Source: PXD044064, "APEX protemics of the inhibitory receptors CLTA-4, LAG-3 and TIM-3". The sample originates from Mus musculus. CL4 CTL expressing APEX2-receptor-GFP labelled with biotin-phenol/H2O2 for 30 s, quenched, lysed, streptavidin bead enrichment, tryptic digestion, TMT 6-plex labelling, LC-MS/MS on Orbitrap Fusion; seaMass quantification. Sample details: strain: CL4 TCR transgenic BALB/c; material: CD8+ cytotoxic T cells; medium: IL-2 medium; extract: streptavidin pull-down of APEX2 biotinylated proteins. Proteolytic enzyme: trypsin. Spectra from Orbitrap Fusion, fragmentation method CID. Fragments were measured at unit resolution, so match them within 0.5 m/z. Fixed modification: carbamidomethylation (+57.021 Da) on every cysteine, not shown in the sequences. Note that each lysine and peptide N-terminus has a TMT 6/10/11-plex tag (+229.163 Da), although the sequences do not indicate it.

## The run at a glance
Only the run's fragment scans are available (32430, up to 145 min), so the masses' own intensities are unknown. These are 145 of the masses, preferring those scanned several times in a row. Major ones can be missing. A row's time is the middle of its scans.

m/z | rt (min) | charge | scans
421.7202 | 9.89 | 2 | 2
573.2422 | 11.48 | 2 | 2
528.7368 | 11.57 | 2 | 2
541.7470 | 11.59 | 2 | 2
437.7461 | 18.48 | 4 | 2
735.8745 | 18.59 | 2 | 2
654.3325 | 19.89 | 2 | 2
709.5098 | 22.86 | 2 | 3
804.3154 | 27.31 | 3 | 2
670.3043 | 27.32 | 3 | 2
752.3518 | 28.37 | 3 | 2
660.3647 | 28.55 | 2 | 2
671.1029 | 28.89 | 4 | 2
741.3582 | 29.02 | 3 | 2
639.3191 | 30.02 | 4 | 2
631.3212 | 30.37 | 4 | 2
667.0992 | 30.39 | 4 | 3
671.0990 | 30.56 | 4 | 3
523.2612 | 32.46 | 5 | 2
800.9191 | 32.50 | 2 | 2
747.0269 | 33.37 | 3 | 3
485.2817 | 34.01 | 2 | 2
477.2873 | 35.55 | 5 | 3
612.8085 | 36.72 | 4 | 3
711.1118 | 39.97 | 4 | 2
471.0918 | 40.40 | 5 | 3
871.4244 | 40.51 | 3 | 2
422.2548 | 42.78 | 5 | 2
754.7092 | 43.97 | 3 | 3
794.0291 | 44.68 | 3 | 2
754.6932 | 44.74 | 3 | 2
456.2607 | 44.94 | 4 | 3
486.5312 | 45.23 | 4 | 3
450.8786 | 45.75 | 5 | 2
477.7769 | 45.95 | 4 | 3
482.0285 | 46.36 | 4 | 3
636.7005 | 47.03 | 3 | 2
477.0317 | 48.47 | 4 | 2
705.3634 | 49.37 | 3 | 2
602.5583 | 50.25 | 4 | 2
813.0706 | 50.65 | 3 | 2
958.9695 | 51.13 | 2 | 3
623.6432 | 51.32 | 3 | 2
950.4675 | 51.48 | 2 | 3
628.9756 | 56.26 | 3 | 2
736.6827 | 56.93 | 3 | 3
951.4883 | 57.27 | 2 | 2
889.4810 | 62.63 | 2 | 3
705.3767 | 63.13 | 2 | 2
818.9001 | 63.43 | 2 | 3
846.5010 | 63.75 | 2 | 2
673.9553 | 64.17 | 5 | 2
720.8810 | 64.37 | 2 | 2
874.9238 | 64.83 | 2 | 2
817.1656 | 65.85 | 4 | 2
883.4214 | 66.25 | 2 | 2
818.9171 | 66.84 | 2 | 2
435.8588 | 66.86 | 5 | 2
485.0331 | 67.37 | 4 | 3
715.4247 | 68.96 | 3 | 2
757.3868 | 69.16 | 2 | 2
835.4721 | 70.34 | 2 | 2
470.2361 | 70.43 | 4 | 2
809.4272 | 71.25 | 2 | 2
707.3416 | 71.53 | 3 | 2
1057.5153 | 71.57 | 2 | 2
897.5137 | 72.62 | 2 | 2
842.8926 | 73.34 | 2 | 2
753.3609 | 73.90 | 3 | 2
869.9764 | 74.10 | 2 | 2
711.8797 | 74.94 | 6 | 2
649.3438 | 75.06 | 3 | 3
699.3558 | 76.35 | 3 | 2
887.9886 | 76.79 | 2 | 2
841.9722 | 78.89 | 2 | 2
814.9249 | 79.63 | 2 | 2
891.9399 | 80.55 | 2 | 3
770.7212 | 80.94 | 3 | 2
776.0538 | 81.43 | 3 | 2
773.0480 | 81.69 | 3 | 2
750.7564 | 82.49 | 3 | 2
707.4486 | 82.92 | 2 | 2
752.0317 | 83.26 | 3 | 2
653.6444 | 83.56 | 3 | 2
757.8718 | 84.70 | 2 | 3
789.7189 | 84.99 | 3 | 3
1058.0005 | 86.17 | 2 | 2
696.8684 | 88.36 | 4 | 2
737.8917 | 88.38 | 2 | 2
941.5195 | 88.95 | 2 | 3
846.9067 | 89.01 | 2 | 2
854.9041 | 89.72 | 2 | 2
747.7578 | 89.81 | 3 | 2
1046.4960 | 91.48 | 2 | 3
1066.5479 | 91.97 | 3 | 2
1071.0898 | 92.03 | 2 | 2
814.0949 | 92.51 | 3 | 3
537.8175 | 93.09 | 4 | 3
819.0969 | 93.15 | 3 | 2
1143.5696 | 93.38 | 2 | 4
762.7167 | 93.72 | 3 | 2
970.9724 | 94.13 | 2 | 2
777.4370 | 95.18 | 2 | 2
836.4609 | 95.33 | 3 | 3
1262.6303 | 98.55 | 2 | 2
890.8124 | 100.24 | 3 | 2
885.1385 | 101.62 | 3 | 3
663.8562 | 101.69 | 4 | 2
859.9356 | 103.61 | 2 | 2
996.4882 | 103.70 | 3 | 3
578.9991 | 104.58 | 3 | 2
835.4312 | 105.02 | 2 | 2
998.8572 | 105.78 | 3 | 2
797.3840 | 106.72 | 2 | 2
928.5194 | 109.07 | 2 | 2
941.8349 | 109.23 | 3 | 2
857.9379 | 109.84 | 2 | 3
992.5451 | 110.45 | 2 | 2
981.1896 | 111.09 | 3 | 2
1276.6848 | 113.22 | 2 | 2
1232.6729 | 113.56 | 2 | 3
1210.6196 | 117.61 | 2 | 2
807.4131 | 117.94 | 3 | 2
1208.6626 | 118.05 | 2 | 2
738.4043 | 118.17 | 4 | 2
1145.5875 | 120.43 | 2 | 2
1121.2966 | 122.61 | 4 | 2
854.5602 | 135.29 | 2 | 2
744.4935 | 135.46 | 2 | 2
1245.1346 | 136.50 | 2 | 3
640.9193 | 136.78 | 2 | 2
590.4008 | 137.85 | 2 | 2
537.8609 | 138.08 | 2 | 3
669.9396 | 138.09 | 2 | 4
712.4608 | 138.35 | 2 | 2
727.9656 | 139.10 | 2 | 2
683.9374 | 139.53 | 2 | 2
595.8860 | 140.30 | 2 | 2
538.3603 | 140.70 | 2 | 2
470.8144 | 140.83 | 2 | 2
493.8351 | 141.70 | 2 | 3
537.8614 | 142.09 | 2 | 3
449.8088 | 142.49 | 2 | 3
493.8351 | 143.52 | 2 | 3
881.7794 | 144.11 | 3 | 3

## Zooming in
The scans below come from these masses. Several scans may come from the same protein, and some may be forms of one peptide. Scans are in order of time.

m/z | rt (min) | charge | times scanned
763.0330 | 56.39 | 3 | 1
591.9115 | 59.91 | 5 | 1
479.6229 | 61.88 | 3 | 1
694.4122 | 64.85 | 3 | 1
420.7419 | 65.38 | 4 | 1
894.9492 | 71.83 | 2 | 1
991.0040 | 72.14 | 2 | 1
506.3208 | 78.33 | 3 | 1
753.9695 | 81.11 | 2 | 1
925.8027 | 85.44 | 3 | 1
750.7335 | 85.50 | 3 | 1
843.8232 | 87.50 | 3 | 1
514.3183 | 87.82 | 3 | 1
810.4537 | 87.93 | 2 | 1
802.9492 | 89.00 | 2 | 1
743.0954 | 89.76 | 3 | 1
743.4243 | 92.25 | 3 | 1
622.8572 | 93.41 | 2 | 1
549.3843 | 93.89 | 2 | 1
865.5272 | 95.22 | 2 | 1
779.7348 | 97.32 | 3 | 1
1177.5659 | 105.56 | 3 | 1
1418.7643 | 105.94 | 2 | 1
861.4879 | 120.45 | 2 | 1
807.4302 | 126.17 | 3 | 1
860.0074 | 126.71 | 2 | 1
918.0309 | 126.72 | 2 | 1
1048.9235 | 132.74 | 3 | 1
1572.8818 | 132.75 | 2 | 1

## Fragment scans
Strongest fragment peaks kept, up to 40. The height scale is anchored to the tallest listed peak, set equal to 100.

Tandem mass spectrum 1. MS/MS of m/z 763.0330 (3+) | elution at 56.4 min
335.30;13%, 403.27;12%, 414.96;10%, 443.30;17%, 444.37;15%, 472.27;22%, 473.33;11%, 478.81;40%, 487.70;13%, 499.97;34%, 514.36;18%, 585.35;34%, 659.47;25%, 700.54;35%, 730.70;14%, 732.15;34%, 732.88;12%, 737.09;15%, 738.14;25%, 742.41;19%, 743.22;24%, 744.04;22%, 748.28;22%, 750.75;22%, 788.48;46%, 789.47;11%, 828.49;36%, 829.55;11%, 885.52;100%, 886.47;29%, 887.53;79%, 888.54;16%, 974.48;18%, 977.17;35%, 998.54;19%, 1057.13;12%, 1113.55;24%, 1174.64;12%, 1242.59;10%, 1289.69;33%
Best candidate: AATGEEVSAEDLGGADLHCR - high
Peaks accounted for:
335.30 → y2
472.27 → y3
585.35 → y4
828.49 → y7
885.52 → y8
443.30 → y8^2
998.54 → y9
499.97 → y9^2
1113.55 → y10
1242.59 → y11
750.75 → y14^2
659.47 → b5
788.48 → b6
887.53 → b7
974.48 → b8
1174.64 → b10
1289.69 → b11
730.70 → b13^2
977.17 → b18^2
1057.13 → b19^2
414.96 → y7^2 or y11^3
700.54 → y5 or y13^2
789.47 → b6 13C
829.55 → y7 13C
886.47 → y8 13C
888.54 → b7 13C

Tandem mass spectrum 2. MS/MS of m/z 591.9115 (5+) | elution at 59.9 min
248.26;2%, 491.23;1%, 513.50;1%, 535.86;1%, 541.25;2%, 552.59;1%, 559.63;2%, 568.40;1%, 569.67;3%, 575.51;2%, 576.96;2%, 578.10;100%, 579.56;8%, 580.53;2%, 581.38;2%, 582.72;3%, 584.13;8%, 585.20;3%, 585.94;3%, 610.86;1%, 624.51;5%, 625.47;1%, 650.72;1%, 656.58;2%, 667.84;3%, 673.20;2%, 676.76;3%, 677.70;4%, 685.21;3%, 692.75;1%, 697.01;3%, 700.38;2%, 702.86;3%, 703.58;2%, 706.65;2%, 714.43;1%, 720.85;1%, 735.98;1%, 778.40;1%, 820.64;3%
Best candidate: LSGHPEFEAGNVHTDFIPQHHK - fairly high
Peaks accounted for:
624.51 → b4
625.47 → b4 13C

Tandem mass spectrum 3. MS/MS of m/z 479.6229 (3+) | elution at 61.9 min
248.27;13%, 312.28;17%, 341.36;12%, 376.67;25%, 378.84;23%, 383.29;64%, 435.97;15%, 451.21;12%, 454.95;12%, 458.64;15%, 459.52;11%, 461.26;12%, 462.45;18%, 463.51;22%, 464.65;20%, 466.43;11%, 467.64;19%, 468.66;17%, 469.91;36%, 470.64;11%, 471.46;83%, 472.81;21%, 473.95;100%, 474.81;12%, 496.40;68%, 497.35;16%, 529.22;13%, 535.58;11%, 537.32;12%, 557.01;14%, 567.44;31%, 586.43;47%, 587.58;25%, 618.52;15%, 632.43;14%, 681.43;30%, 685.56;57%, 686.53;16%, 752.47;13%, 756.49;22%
Best candidate: VVTGVANALAHR - high
Peaks accounted for:
312.28 → y2
383.29 → y3
496.40 → y4
567.44 → y5
681.43 → y6
341.36 → y6^2
752.47 → y7
454.95 → y9^2
586.43 → b4
685.56 → b5
756.49 → b6
378.84 → b6^2
435.97 → b7^2
471.46 → b8^2
462.45 → b8-H2O^2
473.95 → prec-H2O^3
497.35 → y4 13C
686.53 → b5 13C

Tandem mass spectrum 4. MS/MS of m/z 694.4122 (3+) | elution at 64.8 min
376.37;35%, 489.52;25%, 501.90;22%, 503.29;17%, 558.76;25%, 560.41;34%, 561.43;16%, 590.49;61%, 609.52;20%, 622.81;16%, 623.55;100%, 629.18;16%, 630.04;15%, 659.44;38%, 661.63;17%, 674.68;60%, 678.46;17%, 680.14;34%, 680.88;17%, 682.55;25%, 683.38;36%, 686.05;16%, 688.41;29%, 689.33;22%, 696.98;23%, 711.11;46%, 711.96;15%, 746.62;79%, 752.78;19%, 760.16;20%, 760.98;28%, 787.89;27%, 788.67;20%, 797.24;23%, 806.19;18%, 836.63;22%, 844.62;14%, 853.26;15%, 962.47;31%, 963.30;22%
Best candidate: YVDDIQKGNTIK - fairly high
Peaks accounted for:
376.37 → y1
489.52 → y2
590.49 → y3
746.62 → b9^2
797.24 → b10^2

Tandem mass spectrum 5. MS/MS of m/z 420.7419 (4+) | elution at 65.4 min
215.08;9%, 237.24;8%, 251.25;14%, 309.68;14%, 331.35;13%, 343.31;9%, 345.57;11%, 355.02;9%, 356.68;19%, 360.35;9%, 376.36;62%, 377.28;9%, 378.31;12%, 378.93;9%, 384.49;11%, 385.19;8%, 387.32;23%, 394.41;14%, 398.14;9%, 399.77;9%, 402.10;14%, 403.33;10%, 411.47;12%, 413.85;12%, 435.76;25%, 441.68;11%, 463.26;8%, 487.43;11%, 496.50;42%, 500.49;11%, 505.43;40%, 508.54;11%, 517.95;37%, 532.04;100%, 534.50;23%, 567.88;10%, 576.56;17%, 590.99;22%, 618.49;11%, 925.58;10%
Best candidate: LWCHVHLEK - high
Peaks accounted for:
376.36 → y1
505.43 → y2
618.49 → y3
378.31 → y4^2
496.50 → y6^2
576.56 → y7^2
343.31 → b1
413.85 → b4^2
925.58 → b5
463.26 → b5^2
532.04 → b6^2
487.43 → y2-H2O or y6-H2O^2
377.28 → y1 13C

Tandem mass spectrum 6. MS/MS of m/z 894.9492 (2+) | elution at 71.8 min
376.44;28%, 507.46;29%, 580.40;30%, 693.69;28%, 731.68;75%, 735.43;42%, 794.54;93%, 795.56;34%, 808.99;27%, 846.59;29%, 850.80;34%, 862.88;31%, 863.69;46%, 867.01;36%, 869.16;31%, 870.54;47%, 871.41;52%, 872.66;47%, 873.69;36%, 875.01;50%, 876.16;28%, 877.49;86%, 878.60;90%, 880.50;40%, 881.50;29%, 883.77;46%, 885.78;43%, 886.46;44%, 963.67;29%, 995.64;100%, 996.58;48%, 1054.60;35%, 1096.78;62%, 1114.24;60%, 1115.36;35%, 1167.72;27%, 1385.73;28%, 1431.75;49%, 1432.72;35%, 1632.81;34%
Best candidate: QTYGDMEVEMK - high
Peaks accounted for:
376.44 → y1
507.46 → y2
735.43 → y4
995.64 → y6
1167.72 → y8
1431.75 → y10
794.54 → b5
1054.60 → b7
846.59 → y5-H2O
1385.73 → a10
885.78 → prec-H2O^2
795.56 → b5 13C
996.58 → y6 13C
1432.72 → y10 13C

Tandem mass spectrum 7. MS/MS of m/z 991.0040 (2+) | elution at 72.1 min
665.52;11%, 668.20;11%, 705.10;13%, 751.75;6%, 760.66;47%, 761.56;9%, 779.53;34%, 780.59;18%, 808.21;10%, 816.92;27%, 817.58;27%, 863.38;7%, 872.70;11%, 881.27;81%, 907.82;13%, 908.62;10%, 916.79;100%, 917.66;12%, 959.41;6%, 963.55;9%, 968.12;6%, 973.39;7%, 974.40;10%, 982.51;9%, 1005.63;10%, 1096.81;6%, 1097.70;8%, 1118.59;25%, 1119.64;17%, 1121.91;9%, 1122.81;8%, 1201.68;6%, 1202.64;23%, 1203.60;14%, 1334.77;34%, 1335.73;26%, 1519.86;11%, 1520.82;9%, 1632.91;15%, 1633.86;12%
Best candidate: IHNANPELTDGQIQAM - high
Peaks accounted for:
863.38 → y8
1202.64 → y11
665.52 → b4
779.53 → b5
1005.63 → b7
1118.59 → b8
1334.77 → b10
1519.86 → b12
760.66 → b12^2
1632.91 → b13
881.27 → b14^2
916.79 → b15^2
959.41 → y9-NH3
1201.68 → b9-H2O
780.59 → b5 13C
1119.64 → b8 13C
1203.60 → y11 13C
1335.73 → b10 13C
1520.82 → b12 13C
1633.86 → b13 13C

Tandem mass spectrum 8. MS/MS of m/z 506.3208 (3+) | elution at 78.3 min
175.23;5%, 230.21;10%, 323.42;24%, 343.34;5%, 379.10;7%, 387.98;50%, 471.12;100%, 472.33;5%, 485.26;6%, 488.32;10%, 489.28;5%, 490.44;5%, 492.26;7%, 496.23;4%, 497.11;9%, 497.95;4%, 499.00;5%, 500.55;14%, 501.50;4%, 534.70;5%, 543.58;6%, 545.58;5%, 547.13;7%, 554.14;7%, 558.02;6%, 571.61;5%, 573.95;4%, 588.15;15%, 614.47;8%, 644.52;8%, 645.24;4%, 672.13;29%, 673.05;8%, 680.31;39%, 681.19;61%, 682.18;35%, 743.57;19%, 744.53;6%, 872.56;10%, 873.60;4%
Best candidate: LEASIERIK - medium; or LTAEIDRLK - very low
Different peptides fit this precursor.
Peaks accounted for (top candidate):
323.42 → y3^2
387.98 → y4^2
588.15 → y8^2
343.34 → b1
543.58 → b3
743.57 → b5
872.56 → b6
571.61 → b8^2
500.55 → prec-H2O^3
744.53 → b5 13C
873.60 → b6 13C

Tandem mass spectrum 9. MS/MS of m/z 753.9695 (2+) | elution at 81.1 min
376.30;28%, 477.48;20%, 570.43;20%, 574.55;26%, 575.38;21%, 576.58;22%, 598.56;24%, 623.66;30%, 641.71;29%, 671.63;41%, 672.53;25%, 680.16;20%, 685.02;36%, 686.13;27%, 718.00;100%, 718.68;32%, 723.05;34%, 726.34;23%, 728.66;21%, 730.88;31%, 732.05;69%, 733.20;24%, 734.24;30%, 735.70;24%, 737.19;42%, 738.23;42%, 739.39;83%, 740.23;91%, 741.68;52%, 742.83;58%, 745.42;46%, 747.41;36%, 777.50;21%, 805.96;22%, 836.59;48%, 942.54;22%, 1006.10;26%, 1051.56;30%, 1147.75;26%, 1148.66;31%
Best candidate: LINTPYVTK - high
Peaks accounted for:
376.30 → y1
477.48 → y2
576.58 → y3
739.39 → y4
836.59 → y5
1051.56 → y7
570.43 → b3
671.63 → b4
1147.75 → y8-NH3
745.42 → prec-H2O^2

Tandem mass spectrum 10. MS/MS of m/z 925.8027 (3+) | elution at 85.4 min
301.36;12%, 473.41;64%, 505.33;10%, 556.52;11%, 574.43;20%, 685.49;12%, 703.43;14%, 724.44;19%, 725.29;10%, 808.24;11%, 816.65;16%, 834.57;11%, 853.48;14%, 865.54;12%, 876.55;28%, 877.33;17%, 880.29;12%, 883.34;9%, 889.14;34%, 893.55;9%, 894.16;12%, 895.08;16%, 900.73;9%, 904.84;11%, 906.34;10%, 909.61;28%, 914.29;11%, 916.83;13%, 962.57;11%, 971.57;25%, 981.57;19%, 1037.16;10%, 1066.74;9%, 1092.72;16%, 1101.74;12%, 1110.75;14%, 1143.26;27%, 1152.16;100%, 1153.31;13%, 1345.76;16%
Best candidate: APGTPAPVQEENDSTAFMETPK - fairly high
Peaks accounted for:
473.41 → y2
574.43 → y3
703.43 → y4
834.57 → y5
981.57 → y6
1110.75 → y18^2
301.36 → b1
724.44 → b6
971.57 → b17^2
1037.16 → b18^2
1152.16 → b20^2
685.49 → y4-H2O
853.48 → b15-H2O^2
889.14 → b16-H2O^2
962.57 → b17-H2O^2
1092.72 → b19-H2O^2
1143.26 → b20-H2O^2
1101.74 → b19^2 or y18-H2O^2
725.29 → b6 13C

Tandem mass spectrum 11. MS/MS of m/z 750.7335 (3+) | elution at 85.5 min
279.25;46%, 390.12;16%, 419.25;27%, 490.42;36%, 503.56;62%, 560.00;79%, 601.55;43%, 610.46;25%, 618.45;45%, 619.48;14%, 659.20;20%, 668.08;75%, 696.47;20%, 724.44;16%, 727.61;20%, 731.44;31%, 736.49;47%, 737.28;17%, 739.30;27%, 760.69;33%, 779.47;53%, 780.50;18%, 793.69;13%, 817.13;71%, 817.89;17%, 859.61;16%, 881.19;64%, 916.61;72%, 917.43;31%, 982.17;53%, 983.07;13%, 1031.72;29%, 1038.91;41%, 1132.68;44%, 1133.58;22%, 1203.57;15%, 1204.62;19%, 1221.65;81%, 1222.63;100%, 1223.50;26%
Compared with scan 7, this peptide measures about 269.19 Da heavier. The peaks in common include that scan's b5, b12^2 and b14^2. Moved by the same mass: scan 7's y8 to 1132.68 (y10 here).
Best candidate: IHNANPELTDGQIQAMLR - high
Peaks accounted for:
419.25 → y3
490.42 → y4
618.45 → y5
731.44 → y6
859.61 → y7
916.61 → y8
1031.72 → y9
1132.68 → y10
736.49 → y13^2
793.69 → y14^2
779.47 → b5
503.56 → b7^2
560.00 → b8^2
610.46 → b9^2
668.08 → b10^2
696.47 → b11^2
760.69 → b12^2
817.13 → b13^2
881.19 → b14^2
982.17 → b16^2
1038.91 → b17^2
727.61 → y13-H2O^2
601.55 → b9-H2O^2
659.20 → b10-H2O^2
619.48 → y5 13C
780.50 → b5 13C
917.43 → y8 13C
1133.58 → y10 13C

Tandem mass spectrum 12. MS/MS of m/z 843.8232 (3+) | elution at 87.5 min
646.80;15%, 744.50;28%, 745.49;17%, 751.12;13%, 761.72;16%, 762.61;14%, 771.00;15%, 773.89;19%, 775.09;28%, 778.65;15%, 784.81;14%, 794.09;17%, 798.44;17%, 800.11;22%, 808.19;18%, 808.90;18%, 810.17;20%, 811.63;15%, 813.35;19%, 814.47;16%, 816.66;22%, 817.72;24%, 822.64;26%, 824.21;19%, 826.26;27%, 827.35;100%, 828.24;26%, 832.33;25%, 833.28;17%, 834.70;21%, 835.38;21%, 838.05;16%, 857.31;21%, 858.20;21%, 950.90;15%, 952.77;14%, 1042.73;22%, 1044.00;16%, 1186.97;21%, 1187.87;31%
Best candidate: TLVSWPEPVSKPESASK - low
Peaks accounted for:
744.50 → y10^2
808.90 → y11^2
950.90 → y13^2
816.66 → b5
1042.73 → b7
798.44 → b5-H2O
838.05 → prec-H2O^3

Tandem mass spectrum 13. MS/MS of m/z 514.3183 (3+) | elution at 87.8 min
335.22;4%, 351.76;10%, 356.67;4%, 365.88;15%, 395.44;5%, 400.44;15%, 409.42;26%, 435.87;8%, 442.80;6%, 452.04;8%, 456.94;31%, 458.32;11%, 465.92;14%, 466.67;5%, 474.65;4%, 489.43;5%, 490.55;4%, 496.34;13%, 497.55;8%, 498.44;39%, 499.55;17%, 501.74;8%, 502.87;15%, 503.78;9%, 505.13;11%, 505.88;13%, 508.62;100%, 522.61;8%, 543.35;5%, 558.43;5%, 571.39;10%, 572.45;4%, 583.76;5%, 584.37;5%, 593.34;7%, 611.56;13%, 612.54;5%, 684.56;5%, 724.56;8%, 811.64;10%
Best candidate: IYSHSLLPIIR - high
Peaks accounted for:
498.44 → y4
611.56 → y5
724.56 → y6
811.64 → y7
593.34 → b3
365.88 → b4^2
409.42 → b5^2
522.61 → b7^2
456.94 → b6-H2O^2
400.44 → b5-H2O^2 or y10^3
465.92 → b6^2 or y8-H2O^2
508.62 → prec-H2O^3
499.55 → y4 13C
612.54 → y5 13C

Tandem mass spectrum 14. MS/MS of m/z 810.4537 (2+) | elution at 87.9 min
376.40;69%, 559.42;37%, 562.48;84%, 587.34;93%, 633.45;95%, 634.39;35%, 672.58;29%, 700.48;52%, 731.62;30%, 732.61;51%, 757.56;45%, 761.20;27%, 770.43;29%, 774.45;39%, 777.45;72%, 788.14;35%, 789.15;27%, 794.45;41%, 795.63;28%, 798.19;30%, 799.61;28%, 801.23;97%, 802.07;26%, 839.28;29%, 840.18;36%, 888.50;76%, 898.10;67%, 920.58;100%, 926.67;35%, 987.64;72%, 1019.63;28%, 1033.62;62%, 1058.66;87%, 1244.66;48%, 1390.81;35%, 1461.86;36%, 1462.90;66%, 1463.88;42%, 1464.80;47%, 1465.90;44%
Best candidate: GGNEIGMVAWK - high
Peaks accounted for:
376.40 → y1
562.48 → y2
633.45 → y3
732.61 → y4
920.58 → y6
1033.62 → y7
587.34 → b4
700.48 → b5
757.56 → b6
888.50 → b7
987.64 → b8
1058.66 → b9
1244.66 → b10
559.42 → a4
634.39 → y3 13C

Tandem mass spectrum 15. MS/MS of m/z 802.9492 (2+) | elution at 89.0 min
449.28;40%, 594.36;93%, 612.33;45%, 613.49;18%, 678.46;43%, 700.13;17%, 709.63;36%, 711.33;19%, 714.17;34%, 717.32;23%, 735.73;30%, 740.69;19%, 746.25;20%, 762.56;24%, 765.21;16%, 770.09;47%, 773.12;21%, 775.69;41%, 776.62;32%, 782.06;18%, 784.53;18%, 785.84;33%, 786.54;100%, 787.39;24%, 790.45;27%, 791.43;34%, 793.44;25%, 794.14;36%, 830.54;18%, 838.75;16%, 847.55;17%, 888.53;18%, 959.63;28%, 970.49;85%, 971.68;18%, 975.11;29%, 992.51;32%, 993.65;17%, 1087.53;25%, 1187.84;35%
Best candidate: DMAGLLKPAAC - high
Peaks accounted for:
775.69 → y5
888.53 → y6
717.32 → b5
830.54 → b6
1187.84 → b7
678.46 → b9^2
714.17 → b10^2
794.14 → prec-H2O^2

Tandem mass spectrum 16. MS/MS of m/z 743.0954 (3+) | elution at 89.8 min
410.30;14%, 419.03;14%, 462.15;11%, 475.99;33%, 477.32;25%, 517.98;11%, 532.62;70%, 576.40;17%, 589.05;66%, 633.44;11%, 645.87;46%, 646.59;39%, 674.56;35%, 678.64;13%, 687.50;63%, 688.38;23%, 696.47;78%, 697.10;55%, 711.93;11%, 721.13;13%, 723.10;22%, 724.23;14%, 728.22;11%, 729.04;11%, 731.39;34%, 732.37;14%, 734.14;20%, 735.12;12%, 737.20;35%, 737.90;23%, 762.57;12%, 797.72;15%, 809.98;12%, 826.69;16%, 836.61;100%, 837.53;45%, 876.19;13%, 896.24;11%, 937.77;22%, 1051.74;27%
Relative to scan 9, this peptide measures about 720.34 Da heavier. Shared peaks include that scan's y2, y3, y5 and y7.
Best candidate: QGPLHGMLINTPYVTK - high
Peaks accounted for:
477.32 → y2
576.40 → y3
836.61 → y5
419.03 → y5^2
937.77 → y6
1051.74 → y7
762.57 → b5
410.30 → b6^2
475.99 → b7^2
532.62 → b8^2
589.05 → b9^2
645.87 → b10^2
696.47 → b11^2
826.69 → b13^2
876.19 → b14^2
687.50 → b11-H2O^2
737.20 → prec-H2O^3
837.53 → y5 13C

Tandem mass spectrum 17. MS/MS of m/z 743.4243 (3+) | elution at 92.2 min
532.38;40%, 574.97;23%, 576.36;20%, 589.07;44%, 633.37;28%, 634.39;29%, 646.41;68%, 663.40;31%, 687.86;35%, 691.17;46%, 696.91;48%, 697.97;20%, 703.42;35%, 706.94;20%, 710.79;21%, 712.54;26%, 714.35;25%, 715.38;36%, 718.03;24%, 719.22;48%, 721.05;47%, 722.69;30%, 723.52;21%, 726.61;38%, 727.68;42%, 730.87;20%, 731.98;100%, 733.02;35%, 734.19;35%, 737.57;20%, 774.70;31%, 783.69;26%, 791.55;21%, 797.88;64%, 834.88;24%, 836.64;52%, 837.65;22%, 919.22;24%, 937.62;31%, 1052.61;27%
Best candidate: unidentified

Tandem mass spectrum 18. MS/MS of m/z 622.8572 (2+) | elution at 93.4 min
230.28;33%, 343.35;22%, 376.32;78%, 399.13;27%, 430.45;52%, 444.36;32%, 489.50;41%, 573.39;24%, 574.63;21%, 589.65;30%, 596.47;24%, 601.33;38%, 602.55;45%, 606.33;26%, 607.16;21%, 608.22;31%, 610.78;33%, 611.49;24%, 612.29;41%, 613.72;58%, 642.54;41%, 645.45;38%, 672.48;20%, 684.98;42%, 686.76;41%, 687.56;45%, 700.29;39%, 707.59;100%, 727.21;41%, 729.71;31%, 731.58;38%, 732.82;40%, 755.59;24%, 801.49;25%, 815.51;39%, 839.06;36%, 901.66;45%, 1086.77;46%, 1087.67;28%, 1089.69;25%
Best candidate: VDELEAALR - low
Peaks accounted for:
430.45 → y4
672.48 → y6
801.49 → y7
444.36 → b2
573.39 → b3
815.51 → b5
613.72 → prec-H2O^2

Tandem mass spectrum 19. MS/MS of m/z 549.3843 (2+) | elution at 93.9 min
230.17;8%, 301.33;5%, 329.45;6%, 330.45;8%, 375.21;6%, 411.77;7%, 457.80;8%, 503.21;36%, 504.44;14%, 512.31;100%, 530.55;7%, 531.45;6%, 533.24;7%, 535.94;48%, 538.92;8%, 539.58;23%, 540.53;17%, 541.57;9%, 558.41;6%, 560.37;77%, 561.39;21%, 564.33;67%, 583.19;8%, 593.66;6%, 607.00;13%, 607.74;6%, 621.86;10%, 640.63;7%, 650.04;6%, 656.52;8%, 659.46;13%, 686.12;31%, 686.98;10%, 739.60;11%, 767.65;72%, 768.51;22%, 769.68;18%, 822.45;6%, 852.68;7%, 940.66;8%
Best candidate: VLVVVLAR - low; or VLIALLAR - very low
Different peptides fit this precursor.
Peaks accounted for (top candidate):
656.52 → y6
329.45 → b1
640.63 → b4
739.60 → b5
852.68 → b6
301.33 → a1

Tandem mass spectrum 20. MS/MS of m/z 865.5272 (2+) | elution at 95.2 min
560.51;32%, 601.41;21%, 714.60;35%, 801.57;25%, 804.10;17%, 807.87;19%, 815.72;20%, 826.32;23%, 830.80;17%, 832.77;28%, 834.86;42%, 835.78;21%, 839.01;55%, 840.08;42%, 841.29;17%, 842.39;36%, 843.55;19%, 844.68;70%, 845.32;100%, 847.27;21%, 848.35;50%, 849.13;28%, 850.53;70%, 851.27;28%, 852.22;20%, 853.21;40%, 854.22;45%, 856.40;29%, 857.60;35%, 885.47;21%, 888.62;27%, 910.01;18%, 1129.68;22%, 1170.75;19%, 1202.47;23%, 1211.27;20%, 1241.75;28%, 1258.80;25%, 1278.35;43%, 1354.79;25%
Best candidate: IEEIEREIIK - fairly high
Peaks accounted for:
1129.68 → y7
1258.80 → y8
601.41 → b3
714.60 → b4
1241.75 → b8
1354.79 → b9
856.40 → prec-H2O^2

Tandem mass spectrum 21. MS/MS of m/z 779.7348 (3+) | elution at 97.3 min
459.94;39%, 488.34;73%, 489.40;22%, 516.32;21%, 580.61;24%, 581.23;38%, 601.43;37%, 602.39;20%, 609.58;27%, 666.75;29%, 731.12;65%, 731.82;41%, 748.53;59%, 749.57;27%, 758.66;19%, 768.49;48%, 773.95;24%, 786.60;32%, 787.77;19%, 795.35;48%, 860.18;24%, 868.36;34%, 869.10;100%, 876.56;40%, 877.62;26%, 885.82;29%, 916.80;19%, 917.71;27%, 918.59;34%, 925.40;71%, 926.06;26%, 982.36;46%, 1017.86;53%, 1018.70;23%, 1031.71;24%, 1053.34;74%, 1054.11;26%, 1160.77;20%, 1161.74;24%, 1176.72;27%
Best candidate: not identified

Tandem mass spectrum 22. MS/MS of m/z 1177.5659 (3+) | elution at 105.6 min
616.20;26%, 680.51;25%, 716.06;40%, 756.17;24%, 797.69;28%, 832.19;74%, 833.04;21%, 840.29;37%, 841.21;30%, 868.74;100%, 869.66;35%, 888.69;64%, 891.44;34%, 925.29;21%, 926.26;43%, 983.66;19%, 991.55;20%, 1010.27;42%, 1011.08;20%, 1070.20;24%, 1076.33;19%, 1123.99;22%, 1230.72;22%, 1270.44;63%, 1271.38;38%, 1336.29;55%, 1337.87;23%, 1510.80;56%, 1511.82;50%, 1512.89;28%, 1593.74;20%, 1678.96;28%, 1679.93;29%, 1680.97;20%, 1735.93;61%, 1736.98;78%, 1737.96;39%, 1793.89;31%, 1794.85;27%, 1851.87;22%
Best candidate: N(deam)SMHVDMADEAYSIGPAPSQQSYLAMEK selected as M+1 - medium; or NSMHVDMADEAYSIGPAPSQQSYLAMEK selected as M+2 - very low; or NSMHVDMADEAYSIGPAPSQQ(deam)SYLAMEK selected as M+1 - very low; or NSMHVDMADEAYSIGPAPSQ(deam)QSYLAMEK selected as M+1 - very low
Deamidation and a 13C precursor both add about 1 Da.
Peaks accounted for (top candidate):
983.66 → y6
1510.80 → y11
756.17 → y11^2
1678.96 → y13
840.29 → y13^2
1735.93 → y14
868.74 → y14^2
925.29 → y15^2
1593.74 → y27^2
616.20 → b9^2
797.69 → b12^2
1851.87 → b15
926.26 → b15^2
1010.27 → b17^2
1230.72 → b21^2
1511.82 → y11 13C
1679.93 → y13 13C
1736.98 → y14 13C

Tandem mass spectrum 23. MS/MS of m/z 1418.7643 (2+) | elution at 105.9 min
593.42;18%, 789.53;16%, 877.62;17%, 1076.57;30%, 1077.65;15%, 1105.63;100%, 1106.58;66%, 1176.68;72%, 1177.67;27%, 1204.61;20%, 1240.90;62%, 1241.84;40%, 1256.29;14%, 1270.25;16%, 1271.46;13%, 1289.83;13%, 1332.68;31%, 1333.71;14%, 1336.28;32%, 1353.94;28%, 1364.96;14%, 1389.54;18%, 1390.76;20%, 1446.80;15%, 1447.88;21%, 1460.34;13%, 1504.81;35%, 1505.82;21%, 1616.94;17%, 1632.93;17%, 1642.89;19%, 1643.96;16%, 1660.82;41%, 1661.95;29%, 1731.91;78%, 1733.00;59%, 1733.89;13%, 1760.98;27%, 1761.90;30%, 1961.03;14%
Best candidate: YLSPVSAEGAQGGTIAPMTGTIEK - high
Peaks accounted for:
877.62 → y6
1105.63 → y8
1176.68 → y9
1289.83 → y10
1390.76 → y11
1447.88 → y12
1504.81 → y13
1632.93 → y14
1760.98 → y16
1961.03 → y18
593.42 → b3
789.53 → b5
1076.57 → b8
1204.61 → b10
1332.68 → b11
1446.80 → b13
1660.82 → b15
1731.91 → b16
1642.89 → b15-H2O
1077.65 → b8 13C
1106.58 → y8 13C
1177.67 → y9 13C
1333.71 → b11 13C
1505.82 → y13 13C
1643.96 → b15-H2O 13C
1661.95 → b15 13C
1733.00 → b16 13C
1761.90 → y16 13C

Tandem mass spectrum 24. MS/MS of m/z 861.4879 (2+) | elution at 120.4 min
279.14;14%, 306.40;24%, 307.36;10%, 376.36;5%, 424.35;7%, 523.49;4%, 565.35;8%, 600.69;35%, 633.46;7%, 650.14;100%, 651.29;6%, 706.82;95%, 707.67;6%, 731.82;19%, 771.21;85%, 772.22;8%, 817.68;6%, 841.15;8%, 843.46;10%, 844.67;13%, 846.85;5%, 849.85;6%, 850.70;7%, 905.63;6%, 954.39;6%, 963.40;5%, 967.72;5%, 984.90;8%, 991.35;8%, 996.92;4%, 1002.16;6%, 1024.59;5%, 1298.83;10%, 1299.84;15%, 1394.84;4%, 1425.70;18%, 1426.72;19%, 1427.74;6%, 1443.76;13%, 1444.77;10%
Best candidate: VGAGAPVYLAAVLEY - low
Peaks accounted for:
424.35 → y3
523.49 → y4
1298.83 → b12
1394.84 → b13-NH3

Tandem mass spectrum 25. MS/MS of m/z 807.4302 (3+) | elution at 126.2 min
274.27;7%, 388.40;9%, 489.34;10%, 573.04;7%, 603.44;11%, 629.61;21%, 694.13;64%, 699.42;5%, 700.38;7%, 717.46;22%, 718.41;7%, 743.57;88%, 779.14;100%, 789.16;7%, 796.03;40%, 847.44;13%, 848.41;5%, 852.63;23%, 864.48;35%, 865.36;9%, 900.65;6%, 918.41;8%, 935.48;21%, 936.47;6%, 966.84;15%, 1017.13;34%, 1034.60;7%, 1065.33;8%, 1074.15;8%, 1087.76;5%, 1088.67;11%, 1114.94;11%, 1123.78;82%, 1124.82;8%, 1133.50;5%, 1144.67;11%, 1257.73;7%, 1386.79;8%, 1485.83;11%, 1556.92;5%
Best candidate: LLLEAMDELEVAFNNTNVR - high
Peaks accounted for:
274.27 → y2
388.40 → y3
489.34 → y4
603.44 → y5
717.46 → y6
864.48 → y7
935.48 → y8
1034.60 → y9
900.65 → b6
1144.67 → b8
573.04 → b8^2
1257.73 → b9
629.61 → b9^2
1386.79 → b10
694.13 → b10^2
1485.83 → b11
743.57 → b11^2
1556.92 → b12
779.14 → b12^2
852.63 → b13^2
966.84 → b15^2
1017.13 → b16^2
1074.15 → b17^2
1123.78 → b18^2
699.42 → y6-H2O
700.38 → y6-NH3
847.44 → y7-NH3
918.41 → y8-NH3
1065.33 → b17-H2O^2
1114.94 → b18-H2O^2
718.41 → y6 13C
848.41 → y7-NH3 13C
865.36 → y7 13C
936.47 → y8 13C

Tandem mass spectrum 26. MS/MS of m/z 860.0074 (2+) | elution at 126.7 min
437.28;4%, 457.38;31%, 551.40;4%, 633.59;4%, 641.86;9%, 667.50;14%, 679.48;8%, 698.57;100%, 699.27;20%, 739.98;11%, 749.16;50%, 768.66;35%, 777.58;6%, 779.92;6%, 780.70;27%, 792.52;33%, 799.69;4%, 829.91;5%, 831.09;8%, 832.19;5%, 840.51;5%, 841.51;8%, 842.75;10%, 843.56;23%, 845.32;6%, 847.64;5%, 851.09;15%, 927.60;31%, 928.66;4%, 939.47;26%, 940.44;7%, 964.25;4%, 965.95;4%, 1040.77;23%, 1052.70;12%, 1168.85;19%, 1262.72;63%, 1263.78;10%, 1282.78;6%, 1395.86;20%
Best candidate: NIPLLFLQNITGF - high
Peaks accounted for:
437.28 → y4
551.40 → y5
679.48 → y6
792.52 → y7
939.47 → y8
1052.70 → y9
1262.72 → y11
457.38 → b2
667.50 → b4
780.70 → b5
927.60 → b6
1040.77 → b7
1168.85 → b8
1282.78 → b9
1395.86 → b10
851.09 → prec-H2O^2
928.66 → b6 13C
940.44 → y8 13C
1263.78 → y11 13C

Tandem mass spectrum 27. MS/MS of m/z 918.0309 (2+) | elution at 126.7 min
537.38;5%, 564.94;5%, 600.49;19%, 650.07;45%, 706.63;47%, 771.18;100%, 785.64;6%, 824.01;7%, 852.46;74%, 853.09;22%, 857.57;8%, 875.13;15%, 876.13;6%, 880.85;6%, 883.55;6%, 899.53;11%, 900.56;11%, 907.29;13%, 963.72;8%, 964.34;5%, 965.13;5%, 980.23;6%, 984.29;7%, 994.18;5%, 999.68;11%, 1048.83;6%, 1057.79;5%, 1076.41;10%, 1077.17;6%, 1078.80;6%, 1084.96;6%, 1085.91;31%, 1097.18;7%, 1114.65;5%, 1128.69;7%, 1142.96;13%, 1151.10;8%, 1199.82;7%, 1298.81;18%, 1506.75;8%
Best candidate: VGAGAPVYLAAVLEYL - fairly high
Peaks accounted for:
537.38 → y4
1506.75 → y15
1057.79 → b9
1128.69 → b10
1199.82 → b11
1298.81 → b12

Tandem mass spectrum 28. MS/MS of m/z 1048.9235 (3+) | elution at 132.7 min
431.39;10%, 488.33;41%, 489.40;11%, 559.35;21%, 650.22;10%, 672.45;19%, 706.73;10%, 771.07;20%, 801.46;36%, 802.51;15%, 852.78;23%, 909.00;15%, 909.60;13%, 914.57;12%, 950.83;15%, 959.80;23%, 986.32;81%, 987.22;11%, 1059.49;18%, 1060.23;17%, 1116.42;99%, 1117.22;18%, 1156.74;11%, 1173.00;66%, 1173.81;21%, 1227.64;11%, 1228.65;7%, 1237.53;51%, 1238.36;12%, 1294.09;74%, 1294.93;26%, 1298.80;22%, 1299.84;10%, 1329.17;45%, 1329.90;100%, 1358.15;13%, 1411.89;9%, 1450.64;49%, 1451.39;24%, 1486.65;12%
Best candidate: VGAGAPVYLAAVLEYLTAEILELAGNAAR - fairly high
Peaks accounted for:
431.39 → y4
488.33 → y5
559.35 → y6
672.45 → y7
801.46 → y8
914.57 → y9
1156.74 → y11
1227.64 → y12
1298.80 → b12
1411.89 → b13
706.73 → b13^2
771.07 → b14^2
852.78 → b15^2
909.00 → b16^2
959.80 → b17^2
1059.49 → b19^2
1116.42 → b20^2
1173.00 → b21^2
1237.53 → b22^2
1294.09 → b23^2
1329.17 → b24^2
1358.15 → b25^2
1450.64 → b27^2
950.83 → b17-H2O^2
986.32 → b18-H2O^2
489.40 → y5 13C
802.51 → y8 13C
1228.65 → y12 13C
1299.84 → b12 13C

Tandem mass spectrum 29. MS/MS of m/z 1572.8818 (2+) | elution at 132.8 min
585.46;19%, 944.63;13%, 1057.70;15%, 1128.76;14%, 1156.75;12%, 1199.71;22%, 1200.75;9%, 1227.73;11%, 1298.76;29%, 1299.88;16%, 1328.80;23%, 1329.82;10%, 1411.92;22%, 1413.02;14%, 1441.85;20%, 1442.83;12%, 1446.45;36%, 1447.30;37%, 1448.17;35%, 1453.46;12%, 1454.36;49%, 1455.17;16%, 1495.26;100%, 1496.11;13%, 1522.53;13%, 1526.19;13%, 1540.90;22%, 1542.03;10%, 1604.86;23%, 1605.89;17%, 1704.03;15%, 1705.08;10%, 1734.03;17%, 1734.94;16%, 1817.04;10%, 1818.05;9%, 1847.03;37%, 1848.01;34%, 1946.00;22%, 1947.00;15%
Same neutral mass as scan 28, in a different charge state and at about the same time. The peaks in common include scan 28's b12, b13, y11 and y12.
Best candidate: VGAGAPVYLAAVLEYLTAEILELAGNAAR - fairly high
Peaks accounted for:
1156.75 → y11
1227.73 → y12
1328.80 → y13
1441.85 → y14
1604.86 → y15
1734.03 → y16
1847.03 → y17
1946.00 → y18
585.46 → b5
944.63 → b8
1057.70 → b9
1128.76 → b10
1199.71 → b11
1298.76 → b12
1411.92 → b13
1540.90 → b14
1704.03 → b15
1817.04 → b16
1200.75 → b11 13C
1299.88 → b12 13C
1329.82 → y13 13C
1413.02 → b13 13C
1442.83 → y14 13C
1542.03 → b14 13C
1605.89 → y15 13C
1705.08 → b15 13C
1734.94 → y16 13C
1818.05 → b16 13C
1848.01 → y17 13C
1947.00 → y18 13C

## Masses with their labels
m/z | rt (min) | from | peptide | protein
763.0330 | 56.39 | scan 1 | AATGEEVSAEDLGGADLHCR | Mccc2
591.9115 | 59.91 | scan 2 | LSGHPEFEAGNVHTDFIPQHHK | Mccc1
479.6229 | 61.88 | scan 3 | VVTGVANALAHR | Hemoglobin fetal subunit beta (P02081) of Bos taurus (or a close relative), a contaminant
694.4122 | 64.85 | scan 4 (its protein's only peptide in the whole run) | YVDDIQKGNTIK | Kank1 (rests on one peptide)
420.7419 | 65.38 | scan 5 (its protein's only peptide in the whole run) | LWCHVHLEK | Baz1b (rests on one peptide)
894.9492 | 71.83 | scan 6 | QTYGDMEVEMK | Ptprc
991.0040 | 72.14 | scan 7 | IHNANPELTDGQIQAM | Acaca
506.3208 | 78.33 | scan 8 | LEASIERIK (uncertain) | -
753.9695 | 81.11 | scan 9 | LINTPYVTK | Acaca (or a close relative)
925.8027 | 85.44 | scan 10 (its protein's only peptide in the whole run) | APGTPAPVQEENDSTAFMETPK | Mki67 (rests on one peptide)
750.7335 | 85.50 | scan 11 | IHNANPELTDGQIQAMLR | Acaca
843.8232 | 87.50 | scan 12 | TLVSWPEPVSKPESASK (uncertain) | Ptprc, if the peptide is right
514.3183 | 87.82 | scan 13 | IYSHSLLPIIR | Gart
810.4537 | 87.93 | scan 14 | GGNEIGMVAWK | Acaca
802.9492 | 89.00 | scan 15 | DMAGLLKPAAC | Pc
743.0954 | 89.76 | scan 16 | QGPLHGMLINTPYVTK | Acaca
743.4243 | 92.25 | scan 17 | unlabelled | -
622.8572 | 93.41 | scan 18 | VDELEAALR (only a guess) | -
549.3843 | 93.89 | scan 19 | VLVVVLAR (uncertain) | Hemoglobin fetal subunit beta (P02081) of Bos taurus (or a close relative), a contaminant, if the peptide is right
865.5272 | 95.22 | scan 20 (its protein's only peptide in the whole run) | IEEIEREIIK | Chd3 (rests on one peptide)
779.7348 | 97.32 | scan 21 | unlabelled | -
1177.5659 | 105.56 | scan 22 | N(deam)SMHVDMADEAYSIGPAPSQQSYLAMEK selected as M+1 (uncertain) | Mccc1
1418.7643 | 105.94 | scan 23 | YLSPVSAEGAQGGTIAPMTGTIEK | Mccc1
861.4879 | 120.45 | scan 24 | VGAGAPVYLAAVLEY (uncertain) | H2ax (or a close relative), if the peptide is right
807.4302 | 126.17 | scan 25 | LLLEAMDELEVAFNNTNVR | Acaca
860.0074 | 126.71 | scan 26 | NIPLLFLQNITGF | Mccc2
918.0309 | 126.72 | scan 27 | VGAGAPVYLAAVLEYL | H2ax (or a close relative)
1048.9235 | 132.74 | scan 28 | VGAGAPVYLAAVLEYLTAEILELAGNAAR | H2ax (or a close relative)
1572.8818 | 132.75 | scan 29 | VGAGAPVYLAAVLEYLTAEILELAGNAAR | H2ax (or a close relative)

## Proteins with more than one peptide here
- Scans 1 and 26: 2 peptides of Methylcrotonoyl-CoA carboxylase beta chain, mitochondrial (Mccc2, Q3ULD5). These scans cover residues 249-268 and 395-407 of its 563 residues.
- Scans 2, 22 and 23: 3 peptides of Methylcrotonoyl-CoA carboxylase subunit alpha, mitochondrial (Mccc1, Q99MR8). These scans cover residues 81-108, 469-490 and 632-655 of its 717 residues.
- Scans 7, 9, 11, 14, 16 and 25: 6 peptides of Acetyl-CoA carboxylase 1 (Acaca, Q5SWU9). These scans cover residues 1448-1466, 1564-1579, 1652-1662 and 2231-2248 of its 2345 residues. 1 of the peptides could also come from a close relative.
- Scans 27, 28 and 29: 2 peptides of Histone H2AX (H2ax, P27661). These scans cover residues 44-72 of its 143 residues. Each could also come from a close relative. Scan 24 may belong here too.